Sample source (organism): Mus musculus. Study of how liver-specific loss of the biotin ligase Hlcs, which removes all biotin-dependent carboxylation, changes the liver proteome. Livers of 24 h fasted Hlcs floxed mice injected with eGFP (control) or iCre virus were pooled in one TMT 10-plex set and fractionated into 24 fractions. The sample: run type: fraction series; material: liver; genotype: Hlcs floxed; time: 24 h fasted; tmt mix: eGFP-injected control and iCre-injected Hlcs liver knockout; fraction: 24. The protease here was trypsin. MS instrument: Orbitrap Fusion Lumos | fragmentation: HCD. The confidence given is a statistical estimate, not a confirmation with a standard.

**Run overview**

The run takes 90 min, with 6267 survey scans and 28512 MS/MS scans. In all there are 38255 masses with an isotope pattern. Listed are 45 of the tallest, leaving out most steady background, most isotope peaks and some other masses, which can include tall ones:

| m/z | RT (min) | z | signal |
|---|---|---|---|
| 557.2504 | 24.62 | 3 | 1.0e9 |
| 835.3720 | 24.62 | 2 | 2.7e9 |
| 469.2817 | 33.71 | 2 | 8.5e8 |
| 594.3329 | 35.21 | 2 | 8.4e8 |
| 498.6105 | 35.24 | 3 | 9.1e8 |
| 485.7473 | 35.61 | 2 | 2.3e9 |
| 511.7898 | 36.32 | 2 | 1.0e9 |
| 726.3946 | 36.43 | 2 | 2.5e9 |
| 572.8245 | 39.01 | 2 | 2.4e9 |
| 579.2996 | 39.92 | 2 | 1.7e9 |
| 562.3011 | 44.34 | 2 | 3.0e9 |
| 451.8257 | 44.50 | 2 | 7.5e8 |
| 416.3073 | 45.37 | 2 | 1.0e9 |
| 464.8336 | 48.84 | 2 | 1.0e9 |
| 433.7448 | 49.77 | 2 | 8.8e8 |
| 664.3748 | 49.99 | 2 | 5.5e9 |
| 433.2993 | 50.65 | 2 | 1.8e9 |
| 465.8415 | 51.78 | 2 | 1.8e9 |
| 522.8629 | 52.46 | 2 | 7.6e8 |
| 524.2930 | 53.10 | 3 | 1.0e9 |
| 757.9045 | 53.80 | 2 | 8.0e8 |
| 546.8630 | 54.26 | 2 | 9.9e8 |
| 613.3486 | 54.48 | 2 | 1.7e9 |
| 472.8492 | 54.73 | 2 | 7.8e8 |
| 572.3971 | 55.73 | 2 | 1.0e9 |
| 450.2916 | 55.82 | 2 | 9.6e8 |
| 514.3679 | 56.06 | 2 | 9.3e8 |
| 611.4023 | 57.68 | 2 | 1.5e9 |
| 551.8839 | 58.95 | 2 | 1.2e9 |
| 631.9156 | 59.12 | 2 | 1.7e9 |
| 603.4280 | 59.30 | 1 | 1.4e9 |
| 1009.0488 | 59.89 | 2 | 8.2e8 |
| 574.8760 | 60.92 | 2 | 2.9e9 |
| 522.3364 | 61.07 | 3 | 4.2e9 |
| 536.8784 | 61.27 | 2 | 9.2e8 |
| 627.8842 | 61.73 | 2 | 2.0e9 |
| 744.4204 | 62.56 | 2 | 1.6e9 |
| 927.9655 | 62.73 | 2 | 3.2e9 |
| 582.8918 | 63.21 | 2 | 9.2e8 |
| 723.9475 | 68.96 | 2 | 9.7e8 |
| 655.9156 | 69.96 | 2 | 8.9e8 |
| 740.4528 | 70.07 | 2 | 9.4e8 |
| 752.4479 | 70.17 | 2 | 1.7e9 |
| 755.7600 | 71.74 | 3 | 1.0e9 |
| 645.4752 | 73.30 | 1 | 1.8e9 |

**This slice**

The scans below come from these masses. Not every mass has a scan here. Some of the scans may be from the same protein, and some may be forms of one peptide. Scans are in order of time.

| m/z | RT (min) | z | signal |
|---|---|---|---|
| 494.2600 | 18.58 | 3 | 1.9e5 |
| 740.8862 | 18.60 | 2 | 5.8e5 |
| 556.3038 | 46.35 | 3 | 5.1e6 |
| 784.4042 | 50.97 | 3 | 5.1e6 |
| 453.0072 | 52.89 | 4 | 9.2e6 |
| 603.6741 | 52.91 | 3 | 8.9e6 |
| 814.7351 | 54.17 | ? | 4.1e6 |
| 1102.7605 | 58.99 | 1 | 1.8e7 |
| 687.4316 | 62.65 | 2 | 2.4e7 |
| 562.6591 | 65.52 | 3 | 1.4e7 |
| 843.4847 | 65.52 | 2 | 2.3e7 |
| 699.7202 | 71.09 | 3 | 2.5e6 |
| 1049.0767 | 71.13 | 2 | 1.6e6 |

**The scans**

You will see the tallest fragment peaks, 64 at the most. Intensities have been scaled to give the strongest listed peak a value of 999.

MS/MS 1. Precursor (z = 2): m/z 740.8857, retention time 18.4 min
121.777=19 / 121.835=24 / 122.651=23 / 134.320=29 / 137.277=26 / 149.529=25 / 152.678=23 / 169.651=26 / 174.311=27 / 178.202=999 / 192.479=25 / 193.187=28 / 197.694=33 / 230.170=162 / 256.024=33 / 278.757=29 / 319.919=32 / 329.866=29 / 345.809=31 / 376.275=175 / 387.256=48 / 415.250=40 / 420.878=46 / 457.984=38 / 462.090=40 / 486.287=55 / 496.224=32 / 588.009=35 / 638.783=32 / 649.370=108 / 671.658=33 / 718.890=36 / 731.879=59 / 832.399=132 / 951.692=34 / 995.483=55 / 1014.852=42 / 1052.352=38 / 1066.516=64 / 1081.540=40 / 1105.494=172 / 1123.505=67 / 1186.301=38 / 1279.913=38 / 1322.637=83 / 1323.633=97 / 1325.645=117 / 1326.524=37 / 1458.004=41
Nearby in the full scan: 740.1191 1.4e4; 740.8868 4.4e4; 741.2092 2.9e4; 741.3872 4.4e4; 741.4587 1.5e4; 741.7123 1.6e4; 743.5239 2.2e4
Peptide: [+229.1629]-GGAASGSDSADK[+229.1629] - high
From: Peptidyl-prolyl cis-trans isomerase NIMA-interacting 4 (Pin4, Q9CWW6)
Annotation:
m/z 376.275: y1
m/z 1105.494: b11
m/z 230.170: tag ion
m/z 832.399: b8
m/z 649.370: y4
m/z 1066.516: y9
m/z 731.879: prec-18^2
m/z 486.287: b4
m/z 995.483: y8
m/z 387.256: a3
m/z 415.250: b3

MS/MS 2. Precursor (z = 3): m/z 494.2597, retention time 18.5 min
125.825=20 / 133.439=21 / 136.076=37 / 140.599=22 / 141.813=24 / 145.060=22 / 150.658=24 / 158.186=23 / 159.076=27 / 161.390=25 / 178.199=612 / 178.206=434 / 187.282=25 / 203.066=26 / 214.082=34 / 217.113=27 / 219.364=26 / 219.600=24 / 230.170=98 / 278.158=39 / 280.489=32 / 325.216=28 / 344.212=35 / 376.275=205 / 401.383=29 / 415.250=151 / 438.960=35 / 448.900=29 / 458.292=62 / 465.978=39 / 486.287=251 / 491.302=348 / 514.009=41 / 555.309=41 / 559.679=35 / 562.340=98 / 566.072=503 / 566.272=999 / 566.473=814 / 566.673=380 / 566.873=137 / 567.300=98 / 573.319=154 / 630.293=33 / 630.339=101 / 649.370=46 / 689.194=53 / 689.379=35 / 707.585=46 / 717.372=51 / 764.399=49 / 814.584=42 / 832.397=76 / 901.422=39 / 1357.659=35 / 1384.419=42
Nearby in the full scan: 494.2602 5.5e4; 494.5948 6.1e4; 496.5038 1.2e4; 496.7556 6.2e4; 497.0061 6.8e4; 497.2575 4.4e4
The same neutral mass as scan 1, at another charge and at about the same time. Shared peaks include scan 1's b3, b4, b8, y1 and y4.
Peptide: [+229.1629]-GGAASGSDSADK[+229.1629] - very high
From: Peptidyl-prolyl cis-trans isomerase NIMA-interacting 4 (Pin4, Q9CWW6)
Annotation:
m/z 491.302: y2
m/z 486.287: b4
m/z 376.275: y1
m/z 573.319: b5
m/z 415.250: b3
m/z 630.339: b6
m/z 562.340: y3
m/z 230.170: tag ion
m/z 832.397: b8
m/z 458.292: a4
m/z 717.372: b7
m/z 764.399: y5
m/z 649.370: y4
m/z 555.309: b5-18
m/z 901.422: b9-18
m/z 689.379: a7
m/z 344.212: b2

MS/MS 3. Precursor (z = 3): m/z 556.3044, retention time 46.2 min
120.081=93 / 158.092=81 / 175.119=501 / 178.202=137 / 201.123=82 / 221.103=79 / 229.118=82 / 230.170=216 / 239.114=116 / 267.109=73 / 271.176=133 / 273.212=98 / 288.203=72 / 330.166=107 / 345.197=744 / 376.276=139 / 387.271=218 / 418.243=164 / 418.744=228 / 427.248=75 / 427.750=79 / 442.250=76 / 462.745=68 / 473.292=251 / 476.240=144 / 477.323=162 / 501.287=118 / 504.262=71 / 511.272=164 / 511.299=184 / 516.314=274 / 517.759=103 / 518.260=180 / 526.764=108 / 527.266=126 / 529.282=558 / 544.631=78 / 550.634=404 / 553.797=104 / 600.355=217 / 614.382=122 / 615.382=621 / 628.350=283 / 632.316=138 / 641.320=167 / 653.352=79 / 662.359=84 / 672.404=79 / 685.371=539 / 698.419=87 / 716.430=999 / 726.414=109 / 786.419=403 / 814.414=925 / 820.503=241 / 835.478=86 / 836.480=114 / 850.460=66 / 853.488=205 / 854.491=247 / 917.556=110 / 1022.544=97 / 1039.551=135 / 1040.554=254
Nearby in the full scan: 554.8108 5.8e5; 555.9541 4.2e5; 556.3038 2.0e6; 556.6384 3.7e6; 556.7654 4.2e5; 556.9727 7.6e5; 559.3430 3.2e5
Peptide: [+229.1629]-DPSVGEHTVEVLR - very high
From: Alpha-methylacyl-CoA racemase (Amacr, O09174)
Annotation:
m/z 716.430: y6
m/z 814.414: b6
m/z 345.197: b1
m/z 615.382: y5
m/z 529.282: b3
m/z 685.371: b5
m/z 175.119: y1
m/z 786.419: a6
m/z 628.350: b4
m/z 516.314: y4
m/z 387.271: y3
m/z 600.355: a4
m/z 230.170: tag ion
m/z 853.488: y7
m/z 511.272: b3-18
m/z 418.243: y7-18^2
m/z 476.240: b7^2
m/z 1039.551: y9
m/z 271.176: y2-17
m/z 527.266: b8^2 iso1
m/z 501.287: a3
m/z 239.114: int. HT
m/z 526.764: b8^2
m/z 330.166: int. TVE
m/z 517.759: b8-18^2
m/z 698.419: y6-18
m/z 835.478: y7-18
m/z 229.118: int. VE
m/z 201.123: int. TV
m/z 158.092: y1-17
m/z 221.103: int. HT-18
m/z 427.750: y7^2 iso1
m/z 442.250: b2
m/z 427.248: y7^2
m/z 267.109: int. EH
m/z 288.203: y2

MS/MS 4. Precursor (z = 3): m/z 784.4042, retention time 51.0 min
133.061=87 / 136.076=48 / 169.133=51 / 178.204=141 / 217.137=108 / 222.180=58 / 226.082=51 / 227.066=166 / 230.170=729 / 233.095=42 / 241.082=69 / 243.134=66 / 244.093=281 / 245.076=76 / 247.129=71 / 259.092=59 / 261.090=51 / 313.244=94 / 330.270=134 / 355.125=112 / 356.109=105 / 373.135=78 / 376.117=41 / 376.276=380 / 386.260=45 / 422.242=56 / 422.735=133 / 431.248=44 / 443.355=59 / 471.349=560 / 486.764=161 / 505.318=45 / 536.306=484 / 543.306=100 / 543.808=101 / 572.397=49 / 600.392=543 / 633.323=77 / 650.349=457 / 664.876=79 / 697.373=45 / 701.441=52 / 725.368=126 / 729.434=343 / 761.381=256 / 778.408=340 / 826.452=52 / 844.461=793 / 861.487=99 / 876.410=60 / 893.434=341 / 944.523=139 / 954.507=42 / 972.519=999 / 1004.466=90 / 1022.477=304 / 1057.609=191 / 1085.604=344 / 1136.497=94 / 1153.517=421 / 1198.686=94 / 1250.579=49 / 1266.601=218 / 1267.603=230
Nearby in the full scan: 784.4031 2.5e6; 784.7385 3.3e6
Peptide: K[+229.1629]LEEDQIIMEDQNC[+57.0215]K[+229.1629] - high
From: Myosin-9 (Myh9, Q8VDD5)
Annotation:
m/z 972.519: b6
m/z 844.461: b5
m/z 230.170: tag ion
m/z 471.349: b2
m/z 600.392: b3
m/z 536.306: y2
m/z 650.349: y3
m/z 1153.517: y7
m/z 376.276: y1
m/z 1085.604: b7
m/z 729.434: b4
m/z 893.434: y5
m/z 778.408: y4
m/z 1022.477: y6
m/z 244.093: int. DQ
m/z 761.381: y4-17
m/z 1267.603: y8 iso1
m/z 1266.601: y8
m/z 1057.609: a7
m/z 227.066: int. ED-18
m/z 486.764: b6^2
m/z 944.523: a6
m/z 330.270: a1
m/z 422.735: b5^2
m/z 355.125: int. EDQ-18
m/z 543.808: b7^2 iso1
m/z 543.306: b7^2
m/z 1136.497: y7-17
m/z 1198.686: b8
m/z 1004.466: y6-18
m/z 373.135: int. EDQ
m/z 633.323: y3-17
m/z 245.076: int. ED
m/z 241.082: int. EE-18
m/z 243.134: int. LE
m/z 876.410: y12^2
m/z 443.355: a2
m/z 259.092: int. EE
m/z 826.452: b5-18
m/z 701.441: a4
m/z 261.090: int. ME
m/z 572.397: a3
m/z 954.507: b6-18
m/z 233.095: int. ME-28
m/z 376.117: int. MED

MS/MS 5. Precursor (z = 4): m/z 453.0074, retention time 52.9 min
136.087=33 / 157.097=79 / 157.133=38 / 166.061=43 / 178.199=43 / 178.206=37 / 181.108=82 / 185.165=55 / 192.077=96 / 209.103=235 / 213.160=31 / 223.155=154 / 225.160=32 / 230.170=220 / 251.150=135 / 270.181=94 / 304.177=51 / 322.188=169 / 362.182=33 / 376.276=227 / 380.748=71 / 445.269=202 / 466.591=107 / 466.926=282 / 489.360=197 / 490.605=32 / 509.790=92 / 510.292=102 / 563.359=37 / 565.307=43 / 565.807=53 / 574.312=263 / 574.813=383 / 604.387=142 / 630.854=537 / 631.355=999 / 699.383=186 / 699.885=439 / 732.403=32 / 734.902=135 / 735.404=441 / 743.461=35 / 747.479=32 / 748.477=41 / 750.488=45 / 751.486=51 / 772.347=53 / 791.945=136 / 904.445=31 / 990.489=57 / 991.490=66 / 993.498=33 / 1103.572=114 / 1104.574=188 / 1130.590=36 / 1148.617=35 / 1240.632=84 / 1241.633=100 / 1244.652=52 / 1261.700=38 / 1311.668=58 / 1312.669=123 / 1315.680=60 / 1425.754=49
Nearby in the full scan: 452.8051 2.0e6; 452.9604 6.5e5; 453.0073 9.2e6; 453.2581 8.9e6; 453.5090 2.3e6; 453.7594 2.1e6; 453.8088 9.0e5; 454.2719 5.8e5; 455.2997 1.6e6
Peptide: AGVLAHLEEERDLK[+229.1629] - very high
From: Myosin-9 (Myh9, Q8VDD5) (or a close relative)
Annotation:
m/z 630.854: y8^2
m/z 574.312: y7^2
m/z 376.276: y1
m/z 230.170: tag ion
m/z 445.269: y5^2
m/z 489.360: y2
m/z 699.383: y9^2
m/z 322.188: int. LAH
m/z 604.387: y3
m/z 734.902: y10^2
m/z 466.591: y9^3
m/z 510.292: y6^2 iso1
m/z 270.181: int. GVL
m/z 509.790: y6^2
m/z 380.748: y4^2
m/z 565.807: y7-18^2 iso1
m/z 565.307: y7-18^2
m/z 1130.590: y7-17
m/z 743.461: y4-17

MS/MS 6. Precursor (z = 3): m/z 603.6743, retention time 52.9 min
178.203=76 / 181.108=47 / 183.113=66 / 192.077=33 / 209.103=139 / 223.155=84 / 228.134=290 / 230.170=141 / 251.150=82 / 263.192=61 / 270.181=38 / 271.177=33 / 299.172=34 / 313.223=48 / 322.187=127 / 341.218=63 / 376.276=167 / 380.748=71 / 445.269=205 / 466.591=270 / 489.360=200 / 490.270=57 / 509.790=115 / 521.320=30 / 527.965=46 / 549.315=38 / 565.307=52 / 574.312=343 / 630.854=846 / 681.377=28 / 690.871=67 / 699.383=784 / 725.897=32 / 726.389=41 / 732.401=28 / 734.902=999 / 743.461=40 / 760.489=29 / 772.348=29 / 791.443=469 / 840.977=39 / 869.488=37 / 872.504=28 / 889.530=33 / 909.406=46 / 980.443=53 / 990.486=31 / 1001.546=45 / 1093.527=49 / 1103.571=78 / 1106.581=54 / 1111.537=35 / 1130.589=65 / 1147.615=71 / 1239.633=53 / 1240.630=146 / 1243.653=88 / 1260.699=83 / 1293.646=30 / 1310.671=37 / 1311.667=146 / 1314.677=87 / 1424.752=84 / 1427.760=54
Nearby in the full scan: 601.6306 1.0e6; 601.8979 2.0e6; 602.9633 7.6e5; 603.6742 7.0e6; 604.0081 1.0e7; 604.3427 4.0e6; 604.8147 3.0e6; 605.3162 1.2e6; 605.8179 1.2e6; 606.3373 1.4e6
The same neutral mass as scan 5, at another charge and at about the same time. Shared peaks include scan 5's y2, y4^2, y5^2, y6^2, y7^2, y8^2, y9^2 and y10^2.
Peptide: AGVLAHLEEERDLK[+229.1629] - very high
From: Myosin-9 (Myh9, Q8VDD5) (or a close relative)
Annotation:
m/z 734.902: y10^2
m/z 630.854: y8^2
m/z 699.383: y9^2
m/z 791.443: b8
m/z 574.312: y7^2
m/z 228.134: b3
m/z 445.269: y5^2
m/z 489.360: y2
m/z 376.276: y1
m/z 230.170: tag ion
m/z 209.103: int. AH
m/z 322.187: int. LAH
m/z 509.790: y6^2
m/z 223.155: int. HL-28
m/z 1260.699: y8
m/z 251.150: int. HL
m/z 380.748: y4^2
m/z 1147.615: y7
m/z 690.871: y9-17^2
m/z 1130.589: y7-17
m/z 341.218: b4
m/z 565.307: y7-18^2
m/z 313.223: a4
m/z 181.108: int. AH-28
m/z 527.965: y11^3
m/z 1001.546: y6-17
m/z 726.389: y10-17^2
m/z 743.461: y4-17
m/z 840.977: y12^2
m/z 549.315: b6
m/z 270.181: int. GVL
m/z 869.488: y13^2
m/z 889.530: y5
m/z 725.897: y10-18^2
m/z 521.320: a6
m/z 760.489: y4
m/z 872.504: y5-17

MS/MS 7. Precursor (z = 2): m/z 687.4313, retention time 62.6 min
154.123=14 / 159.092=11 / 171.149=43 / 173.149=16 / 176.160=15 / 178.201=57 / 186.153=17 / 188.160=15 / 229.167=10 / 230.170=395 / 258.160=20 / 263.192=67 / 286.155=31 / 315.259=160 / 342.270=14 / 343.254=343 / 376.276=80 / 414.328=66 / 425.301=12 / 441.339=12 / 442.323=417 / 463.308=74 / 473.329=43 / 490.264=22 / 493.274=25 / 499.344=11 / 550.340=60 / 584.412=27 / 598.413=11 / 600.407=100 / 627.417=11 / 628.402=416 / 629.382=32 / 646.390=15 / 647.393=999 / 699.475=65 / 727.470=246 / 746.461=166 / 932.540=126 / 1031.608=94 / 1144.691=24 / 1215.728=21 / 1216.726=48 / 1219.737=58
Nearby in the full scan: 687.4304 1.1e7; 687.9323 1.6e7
Peptide: [+229.1629]-LVWVPSSK[+229.1629] - very high
From: Myosin-9 (Myh9, Q8VDD5)
Annotation:
m/z 647.393: y4
m/z 442.323: b2
m/z 628.402: b3
m/z 230.170: tag ion
m/z 343.254: b1
m/z 727.470: b4
m/z 746.461: y5
m/z 315.259: a1
m/z 932.540: y6
m/z 600.407: a3
m/z 1031.608: y7
m/z 376.276: y1
m/z 463.308: y2
m/z 414.328: a2
m/z 699.475: a4
m/z 550.340: y3
m/z 629.382: y4-18
m/z 286.155: int. VW
m/z 258.160: int. VW-28
m/z 159.092: Imm-W

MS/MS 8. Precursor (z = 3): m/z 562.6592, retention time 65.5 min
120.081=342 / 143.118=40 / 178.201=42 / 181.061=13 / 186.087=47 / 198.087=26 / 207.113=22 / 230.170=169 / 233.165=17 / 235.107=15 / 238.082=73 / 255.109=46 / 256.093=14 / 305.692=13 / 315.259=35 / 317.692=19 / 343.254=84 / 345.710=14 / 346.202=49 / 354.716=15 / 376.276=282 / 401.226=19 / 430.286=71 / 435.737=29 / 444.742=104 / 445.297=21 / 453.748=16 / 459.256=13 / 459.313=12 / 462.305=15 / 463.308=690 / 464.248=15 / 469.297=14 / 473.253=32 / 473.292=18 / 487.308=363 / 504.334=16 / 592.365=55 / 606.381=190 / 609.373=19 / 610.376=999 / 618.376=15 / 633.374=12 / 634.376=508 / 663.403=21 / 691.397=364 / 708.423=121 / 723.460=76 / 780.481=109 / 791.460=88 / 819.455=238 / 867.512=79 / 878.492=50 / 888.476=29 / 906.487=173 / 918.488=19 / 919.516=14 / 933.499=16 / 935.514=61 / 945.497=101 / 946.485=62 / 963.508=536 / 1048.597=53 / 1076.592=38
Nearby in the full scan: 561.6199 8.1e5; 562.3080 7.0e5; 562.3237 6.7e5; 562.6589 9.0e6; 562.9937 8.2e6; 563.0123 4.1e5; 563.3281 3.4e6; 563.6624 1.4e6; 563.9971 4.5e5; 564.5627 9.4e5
Peptide: [+229.1629]-LSGFGQSGIFSK[+229.1629] - very high
From: Alpha-methylacyl-CoA racemase (Amacr, O09174)
Annotation:
m/z 610.376: y3
m/z 463.308: y2
m/z 963.508: b8
m/z 634.376: b4
m/z 691.397: b5
m/z 487.308: b3
m/z 120.081: Imm-F
m/z 376.276: y1
m/z 819.455: b6
m/z 606.381: a4
m/z 906.487: b7
m/z 230.170: tag ion
m/z 780.481: y5
m/z 945.497: b8-18
m/z 791.460: a6
m/z 343.254: b1
m/z 867.512: y6
m/z 723.460: y4
m/z 430.286: b2
m/z 946.485: b8-17
m/z 935.514: a8
m/z 592.365: y3-18
m/z 1048.597: a9
m/z 878.492: a7
m/z 186.087: int. GQ
m/z 1076.592: b9
m/z 315.259: a1
m/z 888.476: b7-18
m/z 207.113: int. FS-28
m/z 663.403: a5
m/z 445.297: y2-18
m/z 235.107: int. FS
m/z 469.297: b3-18
m/z 305.692: y3^2
m/z 459.313: a3

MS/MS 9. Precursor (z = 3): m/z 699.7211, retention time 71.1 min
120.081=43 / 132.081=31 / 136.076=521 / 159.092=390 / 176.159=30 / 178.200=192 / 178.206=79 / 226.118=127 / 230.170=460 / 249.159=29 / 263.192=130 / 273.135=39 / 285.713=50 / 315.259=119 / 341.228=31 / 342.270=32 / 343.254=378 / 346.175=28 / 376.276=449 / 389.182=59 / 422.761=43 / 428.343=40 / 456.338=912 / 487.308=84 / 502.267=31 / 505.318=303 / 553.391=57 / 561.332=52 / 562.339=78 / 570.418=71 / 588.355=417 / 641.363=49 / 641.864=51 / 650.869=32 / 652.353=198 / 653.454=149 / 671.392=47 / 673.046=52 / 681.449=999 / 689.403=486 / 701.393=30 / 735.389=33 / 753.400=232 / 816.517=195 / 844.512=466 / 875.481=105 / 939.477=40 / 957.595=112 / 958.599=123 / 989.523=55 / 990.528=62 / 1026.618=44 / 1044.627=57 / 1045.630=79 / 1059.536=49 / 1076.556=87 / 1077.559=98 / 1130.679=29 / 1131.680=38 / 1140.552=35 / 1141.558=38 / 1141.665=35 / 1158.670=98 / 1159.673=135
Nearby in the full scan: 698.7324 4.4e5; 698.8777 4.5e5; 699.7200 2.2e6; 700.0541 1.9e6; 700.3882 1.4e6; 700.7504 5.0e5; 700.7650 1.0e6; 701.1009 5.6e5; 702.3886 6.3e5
Peptide: [+229.1629]-ILPQYLSNWTM[+15.9949]EK[+229.1629] - very high
From: Apoptosis-inducing factor 1, mitochondrial (Aifm1, Q9Z0X1)
Annotation:
m/z 681.449: b4
m/z 456.338: b2
m/z 136.076: Imm-Y
m/z 689.403: y4-64
m/z 844.512: b5
m/z 230.170: tag ion
m/z 376.276: y1
m/z 588.355: y3-64
m/z 159.092: Imm-W
m/z 343.254: b1
m/z 505.318: y2
m/z 753.400: y4
m/z 652.353: y3
m/z 816.517: a5
m/z 653.454: a4
m/z 1159.673: b8 iso1
m/z 226.118: int. PQ
m/z 958.599: b6 iso1
m/z 315.259: a1
m/z 957.595: b6
m/z 875.481: y5-64
m/z 1077.559: y7-64 iso1
m/z 1158.670: b8
m/z 1076.556: y7-64
m/z 487.308: y2-18
m/z 990.528: y6-64 iso1
m/z 389.182: int. PQY
m/z 553.391: b3
m/z 1044.627: b7
m/z 989.523: y6-64
m/z 1026.618: b7-18
m/z 428.343: a2
m/z 939.477: y5
m/z 1131.680: a8 iso1
m/z 1141.558: y7 iso1
m/z 1140.552: y7
m/z 735.389: y4-18
m/z 502.267: int. LPQY
m/z 1130.679: a8

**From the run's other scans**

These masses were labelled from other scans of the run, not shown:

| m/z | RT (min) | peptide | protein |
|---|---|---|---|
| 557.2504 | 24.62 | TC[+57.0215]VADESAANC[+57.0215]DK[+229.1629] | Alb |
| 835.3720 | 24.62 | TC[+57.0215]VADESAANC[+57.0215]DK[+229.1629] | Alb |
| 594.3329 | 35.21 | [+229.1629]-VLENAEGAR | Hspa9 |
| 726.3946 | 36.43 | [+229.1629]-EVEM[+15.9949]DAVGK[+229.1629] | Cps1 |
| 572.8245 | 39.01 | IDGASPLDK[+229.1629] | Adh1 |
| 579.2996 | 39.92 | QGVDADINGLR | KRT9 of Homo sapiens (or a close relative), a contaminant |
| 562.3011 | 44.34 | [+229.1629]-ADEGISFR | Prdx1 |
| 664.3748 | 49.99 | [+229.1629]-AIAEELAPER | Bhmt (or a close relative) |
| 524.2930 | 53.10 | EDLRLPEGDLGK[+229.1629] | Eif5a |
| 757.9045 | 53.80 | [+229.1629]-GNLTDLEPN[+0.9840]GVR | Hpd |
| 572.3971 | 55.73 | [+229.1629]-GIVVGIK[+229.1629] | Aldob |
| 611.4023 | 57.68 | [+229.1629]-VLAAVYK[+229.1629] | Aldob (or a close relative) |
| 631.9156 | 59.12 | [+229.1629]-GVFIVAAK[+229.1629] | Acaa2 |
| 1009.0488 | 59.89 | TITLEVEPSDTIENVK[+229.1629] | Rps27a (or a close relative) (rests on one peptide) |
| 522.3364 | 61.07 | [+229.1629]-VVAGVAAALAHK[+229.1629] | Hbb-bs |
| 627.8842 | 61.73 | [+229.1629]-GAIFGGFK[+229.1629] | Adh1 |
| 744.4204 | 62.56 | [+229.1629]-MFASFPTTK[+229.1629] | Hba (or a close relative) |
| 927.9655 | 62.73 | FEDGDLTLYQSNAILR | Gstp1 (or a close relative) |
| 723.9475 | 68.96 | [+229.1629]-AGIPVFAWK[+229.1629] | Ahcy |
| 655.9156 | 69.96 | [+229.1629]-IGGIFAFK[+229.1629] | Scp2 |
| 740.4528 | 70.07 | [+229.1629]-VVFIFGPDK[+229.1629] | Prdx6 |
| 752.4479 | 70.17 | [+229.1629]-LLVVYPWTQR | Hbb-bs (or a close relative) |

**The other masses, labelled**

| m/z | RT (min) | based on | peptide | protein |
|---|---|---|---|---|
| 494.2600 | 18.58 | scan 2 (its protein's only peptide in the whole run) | [+229.1629]-GGAASGSDSADK[+229.1629] | Pin4 (rests on one peptide) |
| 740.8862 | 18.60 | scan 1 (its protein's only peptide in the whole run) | [+229.1629]-GGAASGSDSADK[+229.1629] | Pin4 (rests on one peptide) |
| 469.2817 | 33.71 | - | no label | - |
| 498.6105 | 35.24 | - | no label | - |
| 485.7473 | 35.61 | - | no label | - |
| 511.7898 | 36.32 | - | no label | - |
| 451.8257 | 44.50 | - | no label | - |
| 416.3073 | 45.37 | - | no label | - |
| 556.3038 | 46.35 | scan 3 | [+229.1629]-DPSVGEHTVEVLR | Amacr |
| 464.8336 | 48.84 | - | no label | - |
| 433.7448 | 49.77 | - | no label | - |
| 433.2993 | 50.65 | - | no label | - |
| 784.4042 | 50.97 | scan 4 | K[+229.1629]LEEDQIIMEDQNC[+57.0215]K[+229.1629] | Myh9 |
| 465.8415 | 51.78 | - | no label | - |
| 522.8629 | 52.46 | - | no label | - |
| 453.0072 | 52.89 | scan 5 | AGVLAHLEEERDLK[+229.1629] | Myh9 (or a close relative) |
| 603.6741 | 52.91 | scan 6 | AGVLAHLEEERDLK[+229.1629] | Myh9 (or a close relative) |
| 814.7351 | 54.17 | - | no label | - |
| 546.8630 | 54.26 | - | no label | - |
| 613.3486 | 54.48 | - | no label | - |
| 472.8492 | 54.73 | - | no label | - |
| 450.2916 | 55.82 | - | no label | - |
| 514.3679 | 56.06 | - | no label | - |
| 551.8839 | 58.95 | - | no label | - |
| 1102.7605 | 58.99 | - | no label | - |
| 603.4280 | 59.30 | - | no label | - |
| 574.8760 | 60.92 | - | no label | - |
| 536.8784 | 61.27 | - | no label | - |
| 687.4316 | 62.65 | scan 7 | [+229.1629]-LVWVPSSK[+229.1629] | Myh9 |
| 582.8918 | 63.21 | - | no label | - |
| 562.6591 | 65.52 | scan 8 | [+229.1629]-LSGFGQSGIFSK[+229.1629] | Amacr |
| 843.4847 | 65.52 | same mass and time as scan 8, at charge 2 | [+229.1629]-LSGFGQSGIFSK[+229.1629] | Amacr |
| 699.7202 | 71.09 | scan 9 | [+229.1629]-ILPQYLSNWTM[+15.9949]EK[+229.1629] | Aifm1 |
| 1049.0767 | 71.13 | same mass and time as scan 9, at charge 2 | [+229.1629]-ILPQYLSNWTM[+15.9949]EK[+229.1629] | Aifm1 |
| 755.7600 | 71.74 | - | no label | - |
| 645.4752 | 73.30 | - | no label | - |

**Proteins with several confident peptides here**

- Scans 3 and 8: 2 peptides of Alpha-methylacyl-CoA racemase (Amacr, O09174). These scans cover residues 106-117 and 342-354 of its 381 residues.
- Scans 4, 5, 6 and 7: 3 peptides of Myosin-9 (Myh9, Q8VDD5). These scans cover residues 31-38, 765-778 and 975-989 of its 1960 residues. 1 of the peptides could also come from a close relative.